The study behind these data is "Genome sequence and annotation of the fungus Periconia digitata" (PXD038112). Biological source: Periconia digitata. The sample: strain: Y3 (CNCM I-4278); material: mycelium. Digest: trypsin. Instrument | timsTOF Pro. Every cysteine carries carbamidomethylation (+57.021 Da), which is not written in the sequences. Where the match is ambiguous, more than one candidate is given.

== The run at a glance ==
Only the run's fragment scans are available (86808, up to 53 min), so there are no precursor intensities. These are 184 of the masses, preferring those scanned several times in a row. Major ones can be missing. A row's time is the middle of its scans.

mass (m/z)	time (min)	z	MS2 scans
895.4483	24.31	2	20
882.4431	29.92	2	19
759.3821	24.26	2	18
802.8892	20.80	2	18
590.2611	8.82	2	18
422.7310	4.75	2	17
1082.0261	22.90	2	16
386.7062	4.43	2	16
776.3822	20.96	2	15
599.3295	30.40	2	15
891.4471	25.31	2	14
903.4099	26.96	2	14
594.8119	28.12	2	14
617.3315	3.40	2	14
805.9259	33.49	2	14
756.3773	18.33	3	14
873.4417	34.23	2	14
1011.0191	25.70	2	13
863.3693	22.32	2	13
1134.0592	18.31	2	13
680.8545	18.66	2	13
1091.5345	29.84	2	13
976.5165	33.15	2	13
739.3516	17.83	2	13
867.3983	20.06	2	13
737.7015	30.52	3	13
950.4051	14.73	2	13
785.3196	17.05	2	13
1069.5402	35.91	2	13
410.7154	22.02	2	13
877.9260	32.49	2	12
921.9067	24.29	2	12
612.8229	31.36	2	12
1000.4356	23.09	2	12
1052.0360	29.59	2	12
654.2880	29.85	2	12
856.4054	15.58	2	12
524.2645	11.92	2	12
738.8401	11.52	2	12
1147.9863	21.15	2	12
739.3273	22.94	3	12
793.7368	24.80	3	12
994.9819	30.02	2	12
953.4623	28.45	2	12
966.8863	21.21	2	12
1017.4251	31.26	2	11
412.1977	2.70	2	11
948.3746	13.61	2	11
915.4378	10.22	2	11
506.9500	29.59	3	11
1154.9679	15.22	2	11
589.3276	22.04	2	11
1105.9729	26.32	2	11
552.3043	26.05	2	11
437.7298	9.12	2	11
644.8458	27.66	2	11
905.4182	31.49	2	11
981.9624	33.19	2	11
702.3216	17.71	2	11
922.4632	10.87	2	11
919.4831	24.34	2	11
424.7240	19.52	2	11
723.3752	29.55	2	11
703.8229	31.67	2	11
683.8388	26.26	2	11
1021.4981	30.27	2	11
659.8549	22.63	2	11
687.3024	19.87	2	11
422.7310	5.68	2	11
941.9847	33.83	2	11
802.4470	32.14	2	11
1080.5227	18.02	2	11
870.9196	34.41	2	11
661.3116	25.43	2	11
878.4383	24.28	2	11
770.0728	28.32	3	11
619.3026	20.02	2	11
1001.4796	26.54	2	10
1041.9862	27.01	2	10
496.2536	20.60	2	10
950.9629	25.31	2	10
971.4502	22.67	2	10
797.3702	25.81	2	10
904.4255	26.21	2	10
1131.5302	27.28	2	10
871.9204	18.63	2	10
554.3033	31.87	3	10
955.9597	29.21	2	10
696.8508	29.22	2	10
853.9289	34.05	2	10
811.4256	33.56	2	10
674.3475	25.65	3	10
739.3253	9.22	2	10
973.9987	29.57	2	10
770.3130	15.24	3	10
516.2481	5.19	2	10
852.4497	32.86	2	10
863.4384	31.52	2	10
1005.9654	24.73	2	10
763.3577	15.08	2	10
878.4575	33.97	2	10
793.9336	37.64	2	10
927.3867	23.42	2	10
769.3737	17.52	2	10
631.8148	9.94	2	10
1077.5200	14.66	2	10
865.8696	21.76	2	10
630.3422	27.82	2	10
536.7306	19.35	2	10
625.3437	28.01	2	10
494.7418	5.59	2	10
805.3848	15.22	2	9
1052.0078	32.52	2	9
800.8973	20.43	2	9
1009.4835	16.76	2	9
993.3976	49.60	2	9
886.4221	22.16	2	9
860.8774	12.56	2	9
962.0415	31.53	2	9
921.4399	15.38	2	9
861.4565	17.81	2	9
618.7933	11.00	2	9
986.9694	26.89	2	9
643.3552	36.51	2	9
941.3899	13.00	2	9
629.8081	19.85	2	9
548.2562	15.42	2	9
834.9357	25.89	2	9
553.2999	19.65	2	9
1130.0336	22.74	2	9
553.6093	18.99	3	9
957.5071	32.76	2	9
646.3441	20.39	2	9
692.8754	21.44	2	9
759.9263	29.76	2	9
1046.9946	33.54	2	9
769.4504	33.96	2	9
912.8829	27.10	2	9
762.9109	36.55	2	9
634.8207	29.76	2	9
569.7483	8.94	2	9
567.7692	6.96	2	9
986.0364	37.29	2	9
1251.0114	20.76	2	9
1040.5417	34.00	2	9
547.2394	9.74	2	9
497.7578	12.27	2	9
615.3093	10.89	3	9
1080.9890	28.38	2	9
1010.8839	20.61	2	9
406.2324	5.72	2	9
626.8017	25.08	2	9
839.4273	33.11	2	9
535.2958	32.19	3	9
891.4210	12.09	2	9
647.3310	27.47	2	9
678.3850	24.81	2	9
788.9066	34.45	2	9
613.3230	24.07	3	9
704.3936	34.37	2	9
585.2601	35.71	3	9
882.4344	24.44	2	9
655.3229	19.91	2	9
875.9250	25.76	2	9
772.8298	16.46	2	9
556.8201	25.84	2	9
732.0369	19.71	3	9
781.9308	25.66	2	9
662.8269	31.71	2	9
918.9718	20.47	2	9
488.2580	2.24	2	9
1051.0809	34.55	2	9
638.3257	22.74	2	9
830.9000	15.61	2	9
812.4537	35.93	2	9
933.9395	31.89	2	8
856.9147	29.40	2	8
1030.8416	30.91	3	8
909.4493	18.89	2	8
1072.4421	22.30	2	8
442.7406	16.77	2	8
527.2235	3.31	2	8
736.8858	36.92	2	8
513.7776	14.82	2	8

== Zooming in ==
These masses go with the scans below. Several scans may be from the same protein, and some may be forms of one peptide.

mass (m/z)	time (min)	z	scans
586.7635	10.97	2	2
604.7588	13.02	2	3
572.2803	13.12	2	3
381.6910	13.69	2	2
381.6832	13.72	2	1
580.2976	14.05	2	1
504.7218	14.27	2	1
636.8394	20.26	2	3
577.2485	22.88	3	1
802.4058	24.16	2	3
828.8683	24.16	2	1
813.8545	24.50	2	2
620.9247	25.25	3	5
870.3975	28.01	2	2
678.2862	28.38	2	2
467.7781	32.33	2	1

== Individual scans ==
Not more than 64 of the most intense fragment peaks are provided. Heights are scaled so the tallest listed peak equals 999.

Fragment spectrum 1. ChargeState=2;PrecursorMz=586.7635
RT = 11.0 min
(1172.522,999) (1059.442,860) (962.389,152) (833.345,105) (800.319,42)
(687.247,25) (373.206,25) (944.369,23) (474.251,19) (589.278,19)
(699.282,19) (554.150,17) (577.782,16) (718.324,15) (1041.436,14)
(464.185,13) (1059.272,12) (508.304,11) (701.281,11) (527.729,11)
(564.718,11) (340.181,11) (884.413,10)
Peptide matches:
* LPEDEDTPEK: high
Annotated peaks: 340.181 = b3 | 373.206 = y3 | 474.251 = y4 | 589.278 = y5 | 687.247 = int PEDEDT | 699.282 = b6 | 718.324 = y6 | 800.319 = b7 | 833.345 = y7 | 944.369 = y8-H2O | 962.389 = y8 | 1041.436 = y9-H2O | 1059.442 = y9 | 1172.522 = prec

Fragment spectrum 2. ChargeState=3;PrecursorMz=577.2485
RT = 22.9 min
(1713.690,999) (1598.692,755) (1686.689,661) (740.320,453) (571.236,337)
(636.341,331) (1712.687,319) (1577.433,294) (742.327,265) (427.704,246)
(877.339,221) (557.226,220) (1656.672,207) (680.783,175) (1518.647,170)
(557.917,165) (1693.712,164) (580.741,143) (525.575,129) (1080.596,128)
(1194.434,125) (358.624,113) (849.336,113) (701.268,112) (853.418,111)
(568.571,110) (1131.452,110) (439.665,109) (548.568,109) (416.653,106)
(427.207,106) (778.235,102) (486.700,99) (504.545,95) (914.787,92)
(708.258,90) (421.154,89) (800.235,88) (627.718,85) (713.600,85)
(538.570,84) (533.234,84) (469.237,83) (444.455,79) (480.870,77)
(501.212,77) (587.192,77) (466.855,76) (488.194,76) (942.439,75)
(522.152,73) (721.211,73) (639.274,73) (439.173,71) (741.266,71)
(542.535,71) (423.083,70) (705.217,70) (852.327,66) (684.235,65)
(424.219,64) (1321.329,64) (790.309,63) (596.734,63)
Peptide matches:
* MDKDENGSLDMAEFK: low
Annotated peaks: 427.207 = y7++ | 439.173 = b8++ | 486.700 = b9-H2O++ | 740.320 = y6 | 742.327 = y13++ | 790.309 = b7 | 849.336 = a8 | 853.418 = y7 | 877.339 = b8 | 1598.692 = y14

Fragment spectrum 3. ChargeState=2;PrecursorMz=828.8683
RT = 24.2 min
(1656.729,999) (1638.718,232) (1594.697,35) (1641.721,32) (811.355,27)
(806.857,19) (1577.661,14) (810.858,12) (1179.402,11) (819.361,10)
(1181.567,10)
Peptide matches: unknown

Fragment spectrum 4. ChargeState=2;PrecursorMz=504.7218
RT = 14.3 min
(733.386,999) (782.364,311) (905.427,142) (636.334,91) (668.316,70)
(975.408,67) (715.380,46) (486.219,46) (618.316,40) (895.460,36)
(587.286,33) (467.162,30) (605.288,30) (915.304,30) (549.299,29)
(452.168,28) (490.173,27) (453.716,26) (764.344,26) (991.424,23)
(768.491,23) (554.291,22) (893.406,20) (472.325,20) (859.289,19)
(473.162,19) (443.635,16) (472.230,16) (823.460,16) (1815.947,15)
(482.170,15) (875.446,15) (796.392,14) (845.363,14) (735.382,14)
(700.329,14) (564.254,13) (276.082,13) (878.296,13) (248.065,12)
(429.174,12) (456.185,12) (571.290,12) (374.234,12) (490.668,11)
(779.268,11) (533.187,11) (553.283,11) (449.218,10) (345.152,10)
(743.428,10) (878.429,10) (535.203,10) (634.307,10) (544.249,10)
Peptide matches:
* DCPSGMLTK: high
Annotated peaks: 248.065 = a2 | 549.299 = y5 | 587.286 = int PSGMLT | 618.316 = y6-H2O | 636.334 = y6 | 715.380 = y7-H2O | 733.386 = y7 | 893.406 = y8

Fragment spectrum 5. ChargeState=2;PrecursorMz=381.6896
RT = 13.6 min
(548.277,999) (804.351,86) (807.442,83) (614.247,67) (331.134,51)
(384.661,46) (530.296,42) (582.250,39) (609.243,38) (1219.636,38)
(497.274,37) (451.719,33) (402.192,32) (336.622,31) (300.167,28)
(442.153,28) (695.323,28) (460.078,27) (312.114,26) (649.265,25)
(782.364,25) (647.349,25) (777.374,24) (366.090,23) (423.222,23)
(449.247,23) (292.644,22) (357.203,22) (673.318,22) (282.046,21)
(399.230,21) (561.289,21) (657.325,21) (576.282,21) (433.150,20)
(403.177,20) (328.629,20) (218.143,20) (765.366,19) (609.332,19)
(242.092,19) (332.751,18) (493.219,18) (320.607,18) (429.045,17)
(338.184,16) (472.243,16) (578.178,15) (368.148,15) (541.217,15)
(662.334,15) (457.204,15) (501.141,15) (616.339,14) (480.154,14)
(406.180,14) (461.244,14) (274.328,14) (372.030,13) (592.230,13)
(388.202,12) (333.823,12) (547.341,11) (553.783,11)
Peptide matches: no confident match

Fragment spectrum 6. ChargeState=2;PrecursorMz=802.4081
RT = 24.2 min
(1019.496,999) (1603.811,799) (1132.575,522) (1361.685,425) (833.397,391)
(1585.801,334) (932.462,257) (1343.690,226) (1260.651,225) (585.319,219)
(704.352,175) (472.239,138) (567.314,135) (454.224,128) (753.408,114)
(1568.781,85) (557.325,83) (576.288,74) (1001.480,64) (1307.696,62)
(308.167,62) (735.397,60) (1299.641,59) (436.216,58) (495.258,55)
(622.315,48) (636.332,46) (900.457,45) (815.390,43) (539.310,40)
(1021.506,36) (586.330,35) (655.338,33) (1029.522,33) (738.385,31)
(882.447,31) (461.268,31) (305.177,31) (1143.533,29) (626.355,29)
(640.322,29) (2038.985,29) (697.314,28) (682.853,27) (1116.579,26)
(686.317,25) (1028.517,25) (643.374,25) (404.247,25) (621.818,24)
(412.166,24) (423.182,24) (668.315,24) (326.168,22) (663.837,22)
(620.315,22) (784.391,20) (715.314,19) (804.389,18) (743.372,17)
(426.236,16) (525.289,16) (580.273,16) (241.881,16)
Peptide matches:
* ELTQLSVEQDGVSAK: high
Annotated peaks: 305.177 = y3 | 326.168 = b3-H2O | 404.247 = y4 | 454.224 = b4-H2O | 461.268 = y5 | 472.239 = b4 | 557.325 = a5 | 567.314 = b5-H2O | 576.288 = y6 | 585.319 = b5 | 621.818 = y12-H2O++ | 622.315 = y12-NH3++ | 655.338 = b6-NH3 | 704.352 = y7 | 753.408 = b7-H2O | 815.390 = y8-H2O | 833.397 = y8 | 882.447 = b8-H2O | 900.457 = b8 | 932.462 = y9 | 1001.480 = y10-H2O | 1019.496 = y10 | 1028.517 = b9 | 1029.522 = b9 iso1 | 1132.575 = y11 | 1143.533 = b10 | 1260.651 = y12 | 1299.641 = b12 | 1343.690 = y13-H2O | 1361.685 = y13 | 1603.811 = prec

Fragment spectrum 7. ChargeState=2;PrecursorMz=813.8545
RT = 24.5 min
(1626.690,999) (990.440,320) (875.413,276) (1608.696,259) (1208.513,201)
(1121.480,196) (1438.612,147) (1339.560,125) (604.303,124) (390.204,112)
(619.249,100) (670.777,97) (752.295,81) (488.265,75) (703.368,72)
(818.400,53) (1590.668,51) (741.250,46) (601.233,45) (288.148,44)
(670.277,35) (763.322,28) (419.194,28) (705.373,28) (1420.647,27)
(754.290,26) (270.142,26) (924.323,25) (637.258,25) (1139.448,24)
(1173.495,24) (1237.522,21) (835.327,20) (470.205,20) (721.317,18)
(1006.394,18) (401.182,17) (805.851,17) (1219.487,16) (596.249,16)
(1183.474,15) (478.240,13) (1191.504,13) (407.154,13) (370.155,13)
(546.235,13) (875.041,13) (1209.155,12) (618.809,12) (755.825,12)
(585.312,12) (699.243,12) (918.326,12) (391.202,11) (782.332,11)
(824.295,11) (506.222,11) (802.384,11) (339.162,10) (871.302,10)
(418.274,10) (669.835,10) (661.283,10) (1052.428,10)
Peptide matches:
* TSVMSMDGDVDVSQR: high
Annotated peaks: 270.142 = b3-H2O | 288.148 = b3 | 390.204 = y3 | 401.182 = b4-H2O | 419.194 = b4 | 506.222 = b5 | 596.249 = y11-NH3++ | 604.303 = y5 | 619.249 = b6-H2O | 637.258 = b6 | 661.283 = y12-H2O++ | 670.277 = y12++ | 703.368 = y6 | 752.295 = b7 | 763.322 = y14++ | 818.400 = y7 | 875.413 = y8 | 924.323 = b9 | 990.440 = y9 | 1121.480 = y10 | 1191.504 = y11-NH3 | 1208.513 = y11 | 1219.487 = b12-H2O | 1237.522 = b12 | 1339.560 = y12 | 1438.612 = y13 | 1626.690 = prec

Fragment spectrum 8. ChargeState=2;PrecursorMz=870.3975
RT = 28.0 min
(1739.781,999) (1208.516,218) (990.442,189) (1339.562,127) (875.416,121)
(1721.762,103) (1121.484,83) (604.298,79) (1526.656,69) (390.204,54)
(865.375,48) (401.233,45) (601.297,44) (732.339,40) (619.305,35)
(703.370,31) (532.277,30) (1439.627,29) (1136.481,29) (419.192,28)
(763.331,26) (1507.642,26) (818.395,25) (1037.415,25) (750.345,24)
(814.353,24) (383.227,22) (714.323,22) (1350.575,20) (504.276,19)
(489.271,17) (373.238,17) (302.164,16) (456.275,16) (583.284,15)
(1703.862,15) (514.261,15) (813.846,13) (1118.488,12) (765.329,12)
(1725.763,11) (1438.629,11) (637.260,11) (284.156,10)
Relative to scan 7, this peptide measures about 113.09 Da heavier. Shared peaks include scan 7's y7, y8, y9, y10, y11, y12, y13 and y14++. Shifted by that mass: scan 7's b3 to 401.233 (b4 here), b4 to 532.277 (b5 here), b5 to 619.305 (b6 here), b6 to 750.345 (b7 here), b7 to 865.375 (b8 here).
Peptide matches:
* ITSVMSMDGDVDVSQR: high
Annotated peaks: 284.156 = b3-H2O | 302.164 = b3 | 383.227 = b4-H2O | 390.204 = y3 | 401.233 = b4 | 419.192 = int TSVM | 489.271 = y4 | 514.261 = b5-H2O | 532.277 = b5 | 601.297 = b6-H2O | 604.298 = y5 | 619.305 = b6 | 703.370 = y6 | 732.339 = b7-H2O | 750.345 = b7 | 763.331 = y14++ | 813.846 = y15++ | 814.353 = y15++ iso1 | 818.395 = y7 | 865.375 = b8 | 875.416 = y8 | 990.442 = y9 | 1037.415 = b10 | 1118.488 = b11-H2O | 1121.484 = y10 | 1136.481 = b11 | 1208.516 = y11 | 1339.562 = y12 | 1350.575 = b13 | 1438.629 = y13 | 1507.642 = y14-H2O | 1739.781 = prec

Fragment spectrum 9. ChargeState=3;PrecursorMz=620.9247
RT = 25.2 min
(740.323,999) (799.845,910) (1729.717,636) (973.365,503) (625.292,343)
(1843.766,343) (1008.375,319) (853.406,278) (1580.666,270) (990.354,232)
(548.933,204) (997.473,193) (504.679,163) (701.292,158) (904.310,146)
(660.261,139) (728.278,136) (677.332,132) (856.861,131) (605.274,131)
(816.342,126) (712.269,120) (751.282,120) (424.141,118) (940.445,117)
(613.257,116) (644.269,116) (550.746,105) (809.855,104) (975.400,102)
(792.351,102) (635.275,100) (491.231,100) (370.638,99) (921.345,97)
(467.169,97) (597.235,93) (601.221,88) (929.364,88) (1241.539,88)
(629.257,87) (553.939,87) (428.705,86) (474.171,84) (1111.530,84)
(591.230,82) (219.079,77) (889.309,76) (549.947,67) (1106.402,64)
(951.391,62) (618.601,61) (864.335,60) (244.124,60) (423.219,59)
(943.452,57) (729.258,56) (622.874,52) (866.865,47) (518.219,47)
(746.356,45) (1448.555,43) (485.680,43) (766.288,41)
Peptide matches:
* MMDKDENGSLDMAEFK: high
Annotated peaks: 423.219 = y3 | 625.292 = y5 | 740.323 = y6 | 799.845 = y14++ | 853.406 = y7 | 856.861 = y15-NH3++ | 864.335 = b7 | 904.310 = b8-NH3 | 921.345 = b8 | 940.445 = y8 | 990.354 = b9-H2O | 997.473 = y9 | 1008.375 = b9 | 1111.530 = y10 | 1580.666 = y14-H2O | 1729.717 = y15

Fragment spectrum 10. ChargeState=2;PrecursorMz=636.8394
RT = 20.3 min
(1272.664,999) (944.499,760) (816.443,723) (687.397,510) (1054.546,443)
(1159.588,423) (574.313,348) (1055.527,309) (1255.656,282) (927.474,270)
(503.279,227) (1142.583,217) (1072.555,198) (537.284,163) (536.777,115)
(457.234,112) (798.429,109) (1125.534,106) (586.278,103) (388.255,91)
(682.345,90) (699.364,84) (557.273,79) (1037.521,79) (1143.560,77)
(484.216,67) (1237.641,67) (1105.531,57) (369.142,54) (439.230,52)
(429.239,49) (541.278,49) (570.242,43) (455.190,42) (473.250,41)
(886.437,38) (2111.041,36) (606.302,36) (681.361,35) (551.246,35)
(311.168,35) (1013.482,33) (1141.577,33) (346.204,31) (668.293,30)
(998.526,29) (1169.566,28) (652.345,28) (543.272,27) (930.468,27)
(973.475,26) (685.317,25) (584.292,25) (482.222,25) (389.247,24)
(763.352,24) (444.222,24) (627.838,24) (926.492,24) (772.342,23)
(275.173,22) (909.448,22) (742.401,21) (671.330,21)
Peptide matches:
* LSQQELADLQK: high
Annotated peaks: 275.173 = y2 | 311.168 = b3-H2O | 388.255 = y3 | 439.230 = b4-H2O | 457.234 = b4 | 503.279 = y4 | 536.777 = y9++ | 574.313 = y5 | 586.278 = b5 | 627.838 = prec-H2O++ | 681.361 = b6-H2O | 682.345 = b6-NH3 | 687.397 = y6 | 699.364 = b6 | 798.429 = y7-H2O | 816.443 = y7 | 926.492 = y8-H2O | 927.474 = y8-NH3 | 944.499 = y8 | 998.526 = b9 | 1054.546 = y9-H2O | 1055.527 = y9-NH3 | 1072.555 = y9 | 1141.577 = y10-H2O | 1159.588 = y10 | 1272.664 = prec

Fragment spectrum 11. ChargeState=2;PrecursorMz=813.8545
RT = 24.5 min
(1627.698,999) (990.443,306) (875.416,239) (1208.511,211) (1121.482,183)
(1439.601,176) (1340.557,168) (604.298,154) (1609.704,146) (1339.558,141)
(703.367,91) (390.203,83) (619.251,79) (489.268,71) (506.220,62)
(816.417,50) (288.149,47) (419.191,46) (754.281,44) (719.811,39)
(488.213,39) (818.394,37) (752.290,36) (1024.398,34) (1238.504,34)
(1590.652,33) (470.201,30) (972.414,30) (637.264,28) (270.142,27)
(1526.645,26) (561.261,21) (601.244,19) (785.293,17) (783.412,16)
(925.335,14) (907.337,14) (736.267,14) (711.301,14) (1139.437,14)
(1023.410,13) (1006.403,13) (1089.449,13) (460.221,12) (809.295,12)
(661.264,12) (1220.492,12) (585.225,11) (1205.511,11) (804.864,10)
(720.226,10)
The same precursor as scan 7 and at about the same time. Recurring here: that scan's y5, y6, y7, y8, y9, y10, y11 and y12.
Peptide matches:
* TSVMSMDGDVDVSQR: high
Annotated peaks: 270.142 = b3-H2O | 288.149 = b3 | 390.203 = y3 | 419.191 = b4 | 488.213 = b5-H2O | 489.268 = y4 | 506.220 = b5 | 604.298 = y5 | 619.251 = b6-H2O | 637.264 = b6 | 703.367 = y6 | 711.301 = y13-NH3++ | 719.811 = y13++ | 752.290 = b7 | 818.394 = y7 | 875.416 = y8 | 990.443 = y9 | 1023.410 = b10 | 1121.482 = y10 | 1208.511 = y11 | 1339.558 = y12 | 1340.557 = y12 iso1

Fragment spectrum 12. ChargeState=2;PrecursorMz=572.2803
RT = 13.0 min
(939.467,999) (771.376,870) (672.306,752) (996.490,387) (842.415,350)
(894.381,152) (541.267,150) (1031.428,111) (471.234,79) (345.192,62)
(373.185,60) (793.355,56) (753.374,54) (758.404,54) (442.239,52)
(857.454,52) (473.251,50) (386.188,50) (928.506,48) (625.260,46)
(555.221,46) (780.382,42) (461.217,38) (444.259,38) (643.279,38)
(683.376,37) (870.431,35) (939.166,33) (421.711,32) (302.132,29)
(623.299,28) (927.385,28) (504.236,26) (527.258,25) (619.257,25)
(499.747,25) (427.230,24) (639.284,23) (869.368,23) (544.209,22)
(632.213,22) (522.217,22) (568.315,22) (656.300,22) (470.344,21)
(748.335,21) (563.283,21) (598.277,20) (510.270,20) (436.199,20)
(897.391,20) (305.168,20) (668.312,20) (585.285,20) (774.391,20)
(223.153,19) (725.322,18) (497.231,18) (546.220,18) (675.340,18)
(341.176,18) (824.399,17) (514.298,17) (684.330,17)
Peptide matches:
* FGPAVMAEHGK: high
Annotated peaks: 345.192 = a4 | 373.185 = b4 | 386.188 = y7++ | 421.711 = y8++ | 541.267 = y5 | 563.283 = prec-H2O++ | 585.285 = b6-H2O | 672.306 = y6 | 753.374 = y7-H2O | 771.376 = y7 | 824.399 = y8-H2O | 842.415 = y8 | 939.467 = y9 | 996.490 = y10

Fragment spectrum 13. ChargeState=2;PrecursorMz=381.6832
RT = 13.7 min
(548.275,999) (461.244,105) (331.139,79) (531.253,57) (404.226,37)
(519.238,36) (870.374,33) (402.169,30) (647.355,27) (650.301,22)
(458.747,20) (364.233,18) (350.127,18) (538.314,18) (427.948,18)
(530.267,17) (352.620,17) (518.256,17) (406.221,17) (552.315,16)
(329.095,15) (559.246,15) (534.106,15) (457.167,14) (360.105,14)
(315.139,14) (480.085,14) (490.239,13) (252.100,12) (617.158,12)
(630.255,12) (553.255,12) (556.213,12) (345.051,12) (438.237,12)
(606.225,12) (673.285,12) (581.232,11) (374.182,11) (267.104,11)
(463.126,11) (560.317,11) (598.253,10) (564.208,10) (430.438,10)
Peptide matches:
* DVSGWAK: low
Annotated peaks: 331.139 = int SGW | 404.226 = y3 | 461.244 = y4 | 530.267 = y5-H2O | 531.253 = y5-NH3 | 548.275 = y5 | 598.253 = b6-H2O | 647.355 = y6

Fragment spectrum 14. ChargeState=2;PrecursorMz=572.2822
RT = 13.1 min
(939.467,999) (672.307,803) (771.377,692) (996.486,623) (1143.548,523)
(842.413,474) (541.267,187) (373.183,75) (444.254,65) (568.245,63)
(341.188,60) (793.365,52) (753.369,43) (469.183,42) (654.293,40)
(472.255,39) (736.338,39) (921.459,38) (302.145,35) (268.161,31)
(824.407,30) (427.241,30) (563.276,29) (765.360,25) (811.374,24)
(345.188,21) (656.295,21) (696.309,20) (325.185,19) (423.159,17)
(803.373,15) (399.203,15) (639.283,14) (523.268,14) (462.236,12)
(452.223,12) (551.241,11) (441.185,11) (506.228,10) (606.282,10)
Same precursor as scan 12 and at about the same time. Recurring here: that scan's b4, y5, y6, y7, y8, y9 and y10.
Peptide matches:
* FGPAVMAEHGK: high
Annotated peaks: 302.145 = b3 | 325.185 = int GPAV | 341.188 = y3 | 345.188 = a4 | 373.183 = b4 | 399.203 = int PAVM | 444.254 = a5 | 452.223 = y4-H2O | 469.183 = int MAEH | 472.255 = b5 | 523.268 = y5-H2O | 541.267 = y5 | 563.276 = prec-H2O++ | 654.293 = y6-H2O | 672.307 = y6 | 753.369 = y7-H2O | 771.377 = y7 | 803.373 = b8 | 824.407 = y8-H2O | 842.413 = y8 | 921.459 = y9-H2O | 939.467 = y9 | 996.486 = y10 | 1143.548 = prec

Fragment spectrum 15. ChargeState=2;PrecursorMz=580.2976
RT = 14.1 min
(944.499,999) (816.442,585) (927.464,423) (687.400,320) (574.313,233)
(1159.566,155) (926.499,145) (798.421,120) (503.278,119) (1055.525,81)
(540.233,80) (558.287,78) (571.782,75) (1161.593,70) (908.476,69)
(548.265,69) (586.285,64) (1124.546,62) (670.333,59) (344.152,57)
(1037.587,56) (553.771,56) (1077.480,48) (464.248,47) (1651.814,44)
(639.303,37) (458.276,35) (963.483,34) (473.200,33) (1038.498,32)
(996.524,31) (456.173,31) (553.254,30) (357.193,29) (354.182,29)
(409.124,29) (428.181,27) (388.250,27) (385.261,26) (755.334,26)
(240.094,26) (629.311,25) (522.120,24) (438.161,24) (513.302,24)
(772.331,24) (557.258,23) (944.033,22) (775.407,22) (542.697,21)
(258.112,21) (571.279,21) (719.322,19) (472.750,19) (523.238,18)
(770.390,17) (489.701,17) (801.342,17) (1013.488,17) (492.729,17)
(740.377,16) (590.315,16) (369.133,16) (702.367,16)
Compared with scan 10, the neutral mass is about 113.08 Da lighter. The peaks in common include scan 10's y3, y4, y5, y6, y7 and y8. Shifted by that mass: that scan's b4 to 344.152 (b3 here), b5 to 473.200 (b4 here), b6 to 586.285 (b5 here).
Peptide matches:
* SQQELADLQK: high
Annotated peaks: 344.152 = b3 | 388.250 = y3 | 456.173 = b4-NH3 | 464.248 = y8-NH3++ | 472.750 = y8++ | 473.200 = b4 | 503.278 = y4 | 558.287 = a5 | 571.782 = prec-NH3++ | 574.313 = y5 | 586.285 = b5 | 639.303 = b6-H2O | 687.400 = y6 | 755.334 = b7-NH3 | 772.331 = b7 | 798.421 = y7-H2O | 816.442 = y7 | 926.499 = y8-H2O | 927.464 = y8-NH3 | 944.499 = y8 | 1013.488 = b9 | 1055.525 = y9-NH3

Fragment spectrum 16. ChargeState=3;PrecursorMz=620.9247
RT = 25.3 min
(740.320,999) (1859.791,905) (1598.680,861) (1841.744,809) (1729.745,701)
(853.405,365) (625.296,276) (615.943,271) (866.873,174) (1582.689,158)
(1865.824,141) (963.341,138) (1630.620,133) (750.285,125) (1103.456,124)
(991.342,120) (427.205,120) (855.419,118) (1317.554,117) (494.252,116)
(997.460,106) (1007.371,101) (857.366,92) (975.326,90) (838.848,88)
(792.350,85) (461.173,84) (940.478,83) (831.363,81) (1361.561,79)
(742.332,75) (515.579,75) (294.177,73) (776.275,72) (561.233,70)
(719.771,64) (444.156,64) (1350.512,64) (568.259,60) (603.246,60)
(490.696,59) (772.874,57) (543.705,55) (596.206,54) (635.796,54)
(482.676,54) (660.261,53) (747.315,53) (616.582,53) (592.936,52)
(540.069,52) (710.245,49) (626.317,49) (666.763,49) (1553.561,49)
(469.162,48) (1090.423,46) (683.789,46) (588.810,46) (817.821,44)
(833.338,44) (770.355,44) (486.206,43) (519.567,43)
The same precursor as scan 9 and at about the same time. The peaks in common include that scan's y5, y6, y7, y9 and y15.
Peptide matches:
* MMDKDENGSLDMAEFK: high
Annotated peaks: 294.177 = y2 | 427.205 = y7++ | 461.173 = b8++ | 494.252 = y4 | 561.233 = b10++ | 625.296 = y5 | 719.771 = b13++ | 740.320 = y6 | 742.332 = y13++ | 750.285 = b6 | 853.405 = y7 | 991.342 = b9-NH3 | 997.460 = y9 | 1103.456 = b10-H2O | 1350.512 = b12-NH3 | 1598.680 = y14 | 1729.745 = y15

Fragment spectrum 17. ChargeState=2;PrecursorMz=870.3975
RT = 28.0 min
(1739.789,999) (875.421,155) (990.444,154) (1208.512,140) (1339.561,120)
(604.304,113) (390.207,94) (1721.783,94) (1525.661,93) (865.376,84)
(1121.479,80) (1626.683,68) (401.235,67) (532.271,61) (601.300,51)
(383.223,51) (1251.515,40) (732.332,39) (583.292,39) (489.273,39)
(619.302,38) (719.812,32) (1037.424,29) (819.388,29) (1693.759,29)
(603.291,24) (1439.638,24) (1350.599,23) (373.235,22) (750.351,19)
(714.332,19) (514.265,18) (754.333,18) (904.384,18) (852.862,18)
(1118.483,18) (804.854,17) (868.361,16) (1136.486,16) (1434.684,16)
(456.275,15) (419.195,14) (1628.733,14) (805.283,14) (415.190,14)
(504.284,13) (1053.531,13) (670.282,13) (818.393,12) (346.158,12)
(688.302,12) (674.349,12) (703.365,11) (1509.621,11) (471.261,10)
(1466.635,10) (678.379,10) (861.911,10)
The same precursor as scan 8 and at about the same time. Shared peaks include scan 8's y5, y6, y7, y8, y9, y10, y11 and y12.
Peptide matches:
* ITSVMSMDGDVDVSQR: high
Annotated peaks: 383.223 = b4-H2O | 390.207 = y3 | 401.235 = b4 | 419.195 = int TSVM | 471.261 = y4-H2O | 489.273 = y4 | 504.284 = a5 | 514.265 = b5-H2O | 532.271 = b5 | 601.300 = b6-H2O | 604.304 = y5 | 619.302 = b6 | 670.282 = y12++ | 703.365 = y6 | 719.812 = y13++ | 732.332 = b7-H2O | 750.351 = b7 | 754.333 = y14-H2O++ | 804.854 = y15-H2O++ | 818.393 = y7 | 865.376 = b8 | 875.421 = y8 | 904.384 = b9-H2O | 990.444 = y9 | 1037.424 = b10 | 1118.483 = b11-H2O | 1121.479 = y10 | 1136.486 = b11 | 1208.512 = y11 | 1251.515 = b12 | 1339.561 = y12 | 1350.599 = b13 | 1525.661 = y14 | 1626.683 = y15 | 1739.789 = prec

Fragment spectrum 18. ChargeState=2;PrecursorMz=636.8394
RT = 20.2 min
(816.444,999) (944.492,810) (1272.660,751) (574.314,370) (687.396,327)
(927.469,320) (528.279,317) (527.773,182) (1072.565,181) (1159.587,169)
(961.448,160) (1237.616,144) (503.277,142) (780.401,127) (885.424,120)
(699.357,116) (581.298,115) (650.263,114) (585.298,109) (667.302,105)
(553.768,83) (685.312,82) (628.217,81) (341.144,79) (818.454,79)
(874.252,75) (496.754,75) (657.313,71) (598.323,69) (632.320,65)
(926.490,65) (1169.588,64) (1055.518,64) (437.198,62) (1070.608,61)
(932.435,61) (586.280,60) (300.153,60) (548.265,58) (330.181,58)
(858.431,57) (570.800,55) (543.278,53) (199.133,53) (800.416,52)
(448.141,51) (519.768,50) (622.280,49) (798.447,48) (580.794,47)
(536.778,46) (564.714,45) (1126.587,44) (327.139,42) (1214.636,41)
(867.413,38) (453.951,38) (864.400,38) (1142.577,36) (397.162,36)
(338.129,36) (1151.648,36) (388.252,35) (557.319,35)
The same precursor as scan 10 and at about the same time. The peaks in common include that scan's y4, y5, y6, y7, y8, y9, y9++ and y10.
Peptide matches:
* LSQQELADLQK: high
Annotated peaks: 300.153 = int LAD | 388.252 = y3 | 503.277 = y4 | 527.773 = y9-H2O++ | 528.279 = y9-NH3++ | 536.778 = y9++ | 574.314 = y5 | 586.280 = b5 | 687.396 = y6 | 699.357 = b6 | 798.447 = y7-H2O | 816.444 = y7 | 867.413 = b8-H2O | 885.424 = b8 | 926.490 = y8-H2O | 927.469 = y8-NH3 | 944.492 = y8 | 1055.518 = y9-NH3 | 1072.565 = y9 | 1126.587 = b10 | 1142.577 = y10-NH3 | 1159.587 = y10 | 1272.660 = prec

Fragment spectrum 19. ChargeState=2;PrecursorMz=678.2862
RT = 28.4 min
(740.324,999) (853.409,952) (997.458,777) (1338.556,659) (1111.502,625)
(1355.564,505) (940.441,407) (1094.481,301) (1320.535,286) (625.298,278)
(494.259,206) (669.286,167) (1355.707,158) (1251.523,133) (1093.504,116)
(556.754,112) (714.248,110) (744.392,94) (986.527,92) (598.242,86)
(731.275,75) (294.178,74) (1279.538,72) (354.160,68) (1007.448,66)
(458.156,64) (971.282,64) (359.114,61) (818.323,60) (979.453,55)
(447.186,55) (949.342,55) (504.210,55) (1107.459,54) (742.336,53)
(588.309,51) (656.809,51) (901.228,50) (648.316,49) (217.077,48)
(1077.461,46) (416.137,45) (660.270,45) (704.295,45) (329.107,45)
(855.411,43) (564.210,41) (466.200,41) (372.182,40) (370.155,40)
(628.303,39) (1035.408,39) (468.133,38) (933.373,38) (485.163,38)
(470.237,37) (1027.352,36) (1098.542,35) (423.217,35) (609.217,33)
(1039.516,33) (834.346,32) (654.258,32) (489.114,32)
Relative to scan 9, this peptide measures about 505.19 Da lighter. Recurring here: scan 9's y3, y5, y6, y7, y8 and y9.
Peptide matches:
* DENGSLDMAEFK: high
Annotated peaks: 217.077 = a2 | 294.178 = y2 | 359.114 = b3 | 416.137 = b4 | 423.217 = y3 | 447.186 = int SLDM | 485.163 = b5-H2O | 494.259 = y4 | 598.242 = b6-H2O | 625.298 = y5 | 669.286 = prec-H2O++ | 714.248 = b7-NH3 | 731.275 = b7 | 740.324 = y6 | 853.409 = y7 | 940.441 = y8 | 979.453 = y9-H2O | 997.458 = y9 | 1093.504 = y10-H2O | 1094.481 = y10-NH3 | 1111.502 = y10 | 1355.564 = prec

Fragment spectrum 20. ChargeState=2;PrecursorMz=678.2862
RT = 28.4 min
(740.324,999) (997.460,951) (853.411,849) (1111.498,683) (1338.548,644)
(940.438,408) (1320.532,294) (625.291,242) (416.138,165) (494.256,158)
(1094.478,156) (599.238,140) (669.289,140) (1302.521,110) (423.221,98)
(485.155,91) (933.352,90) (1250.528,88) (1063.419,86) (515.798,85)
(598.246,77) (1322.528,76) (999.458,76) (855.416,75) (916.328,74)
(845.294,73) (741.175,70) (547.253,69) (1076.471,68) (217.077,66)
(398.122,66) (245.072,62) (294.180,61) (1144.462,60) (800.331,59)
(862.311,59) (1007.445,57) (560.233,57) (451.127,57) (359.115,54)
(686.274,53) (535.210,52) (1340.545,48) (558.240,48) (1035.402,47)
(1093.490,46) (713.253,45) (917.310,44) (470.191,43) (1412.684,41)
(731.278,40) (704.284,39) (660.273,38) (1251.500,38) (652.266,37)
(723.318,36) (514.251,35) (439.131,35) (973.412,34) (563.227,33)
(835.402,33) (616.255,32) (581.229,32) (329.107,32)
The same precursor as scan 19 and at about the same time. The peaks in common include that scan's y3, y4, y5, y6, y7, y8, y9 and y10.
Peptide matches:
* DENGSLDMAEFK: high
Annotated peaks: 217.077 = a2 | 245.072 = b2 | 294.180 = y2 | 359.115 = b3 | 398.122 = b4-H2O | 416.138 = b4 | 423.221 = y3 | 485.155 = b5-H2O | 494.256 = y4 | 547.253 = y10-H2O++ | 598.246 = b6-H2O | 616.255 = b6 | 625.291 = y5 | 669.289 = prec-H2O++ | 731.278 = b7 | 740.324 = y6 | 835.402 = y7-H2O | 845.294 = b8-NH3 | 853.411 = y7 | 862.311 = b8 | 916.328 = b9-NH3 | 933.352 = b9 | 940.438 = y8 | 997.460 = y9 | 1093.490 = y10-H2O | 1094.478 = y10-NH3 | 1111.498 = y10

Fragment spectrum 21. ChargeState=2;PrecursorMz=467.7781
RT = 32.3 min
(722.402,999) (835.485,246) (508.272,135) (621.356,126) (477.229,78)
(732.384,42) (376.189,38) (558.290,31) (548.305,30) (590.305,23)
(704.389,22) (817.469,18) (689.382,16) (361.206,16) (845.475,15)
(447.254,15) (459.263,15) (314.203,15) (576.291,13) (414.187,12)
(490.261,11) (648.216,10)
Peptide matches:
* VITLFDVK: high
Annotated peaks: 314.203 = b3 | 361.206 = y3 | 459.263 = prec-NH3++ | 477.229 = int TLFD | 490.261 = y4-H2O | 508.272 = y4 | 621.356 = y5 | 689.382 = b6 | 704.389 = y6-H2O | 722.402 = y6 | 817.469 = y7-H2O | 835.485 = y7

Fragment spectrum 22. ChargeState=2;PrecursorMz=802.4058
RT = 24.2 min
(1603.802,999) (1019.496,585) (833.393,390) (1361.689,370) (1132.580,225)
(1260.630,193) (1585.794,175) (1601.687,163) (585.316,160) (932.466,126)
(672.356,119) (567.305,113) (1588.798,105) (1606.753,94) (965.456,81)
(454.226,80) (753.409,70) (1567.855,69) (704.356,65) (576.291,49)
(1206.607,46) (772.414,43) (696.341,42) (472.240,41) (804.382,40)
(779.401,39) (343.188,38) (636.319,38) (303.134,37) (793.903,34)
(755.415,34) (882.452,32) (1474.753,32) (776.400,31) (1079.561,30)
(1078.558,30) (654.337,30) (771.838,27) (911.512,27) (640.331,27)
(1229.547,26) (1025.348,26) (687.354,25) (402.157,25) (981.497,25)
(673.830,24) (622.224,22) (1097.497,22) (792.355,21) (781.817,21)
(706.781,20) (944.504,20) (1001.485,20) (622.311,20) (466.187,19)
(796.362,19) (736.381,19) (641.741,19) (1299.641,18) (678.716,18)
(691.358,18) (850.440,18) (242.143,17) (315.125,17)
Same precursor as scan 6 and at about the same time. Shared peaks include scan 6's y6, y7, y8, y9, y10, y11, y12 and y13.
Peptide matches:
* ELTQLSVEQDGVSAK: high
Annotated peaks: 454.226 = b4-H2O | 472.240 = b4 | 567.305 = b5-H2O | 576.291 = y6 | 585.316 = b5 | 622.311 = y12-NH3++ | 654.337 = b6-H2O | 672.356 = b6 | 704.356 = y7 | 753.409 = b7-H2O | 793.903 = prec-NH3++ | 833.393 = y8 | 882.452 = b8-H2O | 932.466 = y9 | 1001.485 = y10-H2O | 1019.496 = y10 | 1132.580 = y11 | 1260.630 = y12 | 1299.641 = b12 | 1361.689 = y13 | 1474.753 = y14 | 1603.802 = prec

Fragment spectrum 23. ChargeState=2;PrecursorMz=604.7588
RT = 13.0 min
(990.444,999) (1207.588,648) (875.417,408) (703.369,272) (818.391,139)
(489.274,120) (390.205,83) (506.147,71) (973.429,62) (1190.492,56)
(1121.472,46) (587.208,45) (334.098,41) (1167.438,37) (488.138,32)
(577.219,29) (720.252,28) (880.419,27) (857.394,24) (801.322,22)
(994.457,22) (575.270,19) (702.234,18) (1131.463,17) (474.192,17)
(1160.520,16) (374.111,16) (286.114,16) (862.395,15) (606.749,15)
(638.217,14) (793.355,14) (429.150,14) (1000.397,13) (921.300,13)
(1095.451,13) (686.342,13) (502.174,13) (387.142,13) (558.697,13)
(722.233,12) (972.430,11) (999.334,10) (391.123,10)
Relative to scan 7, this peptide measures about 418.19 Da lighter. The peaks in common include scan 7's y3, y6, y7, y8, y9 and y10. Moved by the same mass: scan 7's b7 to 334.098 (b3 here).
Peptide matches:
* SMDGDVDVSQR: high
Annotated peaks: 334.098 = b3 | 390.205 = y3 | 391.123 = b4 | 488.138 = b5-H2O | 489.274 = y4 | 506.147 = b5 | 587.208 = b6-H2O | 686.342 = y6-NH3 | 702.234 = b7-H2O | 703.369 = y6 | 720.252 = b7 | 818.391 = y7 | 857.394 = y8-H2O | 875.417 = y8 | 972.430 = y9-H2O | 973.429 = y9-NH3 | 990.444 = y9 | 1121.472 = y10

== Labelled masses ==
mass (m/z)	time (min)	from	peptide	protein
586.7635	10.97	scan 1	LPEDEDTPEK	Calcium-binding protein NCS-1 (A0A9W4UEP1)
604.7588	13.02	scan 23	SMDGDVDVSQR	Activator of Hsp90 ATPase AHSA1-like N-terminal domain-containing protein (A0A9W4XG41)
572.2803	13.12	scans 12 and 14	FGPAVMAEHGK	Activator of Hsp90 ATPase AHSA1-like N-terminal domain-containing protein (A0A9W4XG41)
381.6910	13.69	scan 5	no label	-
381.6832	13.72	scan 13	DVSGWAK (only a guess)	Activator of Hsp90 ATPase AHSA1-like N-terminal domain-containing protein (A0A9W4XG41), if the peptide is right
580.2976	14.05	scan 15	SQQELADLQK	Calcium-binding protein NCS-1 (A0A9W4UEP1)
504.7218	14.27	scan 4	DCPSGMLTK	Calcium-binding protein NCS-1 (A0A9W4UEP1)
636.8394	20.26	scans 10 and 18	LSQQELADLQK	Calcium-binding protein NCS-1 (A0A9W4UEP1)
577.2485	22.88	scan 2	MDKDENGSLDMAEFK (only a guess)	Calcium-binding protein NCS-1 (A0A9W4UEP1), if the peptide is right
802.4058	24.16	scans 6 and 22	ELTQLSVEQDGVSAK	Activator of Hsp90 ATPase AHSA1-like N-terminal domain-containing protein (A0A9W4XG41)
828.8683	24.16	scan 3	no label	-
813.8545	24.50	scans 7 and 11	TSVMSMDGDVDVSQR	Activator of Hsp90 ATPase AHSA1-like N-terminal domain-containing protein (A0A9W4XG41)
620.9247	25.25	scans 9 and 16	MMDKDENGSLDMAEFK	Calcium-binding protein NCS-1 (A0A9W4UEP1)
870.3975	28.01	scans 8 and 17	ITSVMSMDGDVDVSQR	Activator of Hsp90 ATPase AHSA1-like N-terminal domain-containing protein (A0A9W4XG41)
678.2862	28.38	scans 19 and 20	DENGSLDMAEFK	Calcium-binding protein NCS-1 (A0A9W4UEP1)
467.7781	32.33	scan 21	VITLFDVK	Activator of Hsp90 ATPase AHSA1-like N-terminal domain-containing protein (A0A9W4XG41)

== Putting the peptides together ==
- Scans 1, 4, 9, 10, 15, 16, 18, 19 and 20: 6 peptides of Calcium-binding protein NCS-1 (PDIGIT_LOCUS8124, A0A9W4UEP1). These scans cover residues 8-18, 37-45, 138-147 and 155-170 of its 190 residues. Scan 2 may belong here too.
- Scans 6, 7, 8, 11, 12, 14, 17, 21, 22 and 23: 6 peptides of Activator of Hsp90 ATPase AHSA1-like N-terminal domain-containing protein (PDIGIT_LOCUS3480, A0A9W4XG41). These scans cover residues 27-57, 61-68 and 136-146 of its 328 residues. Scan 13 may belong here too.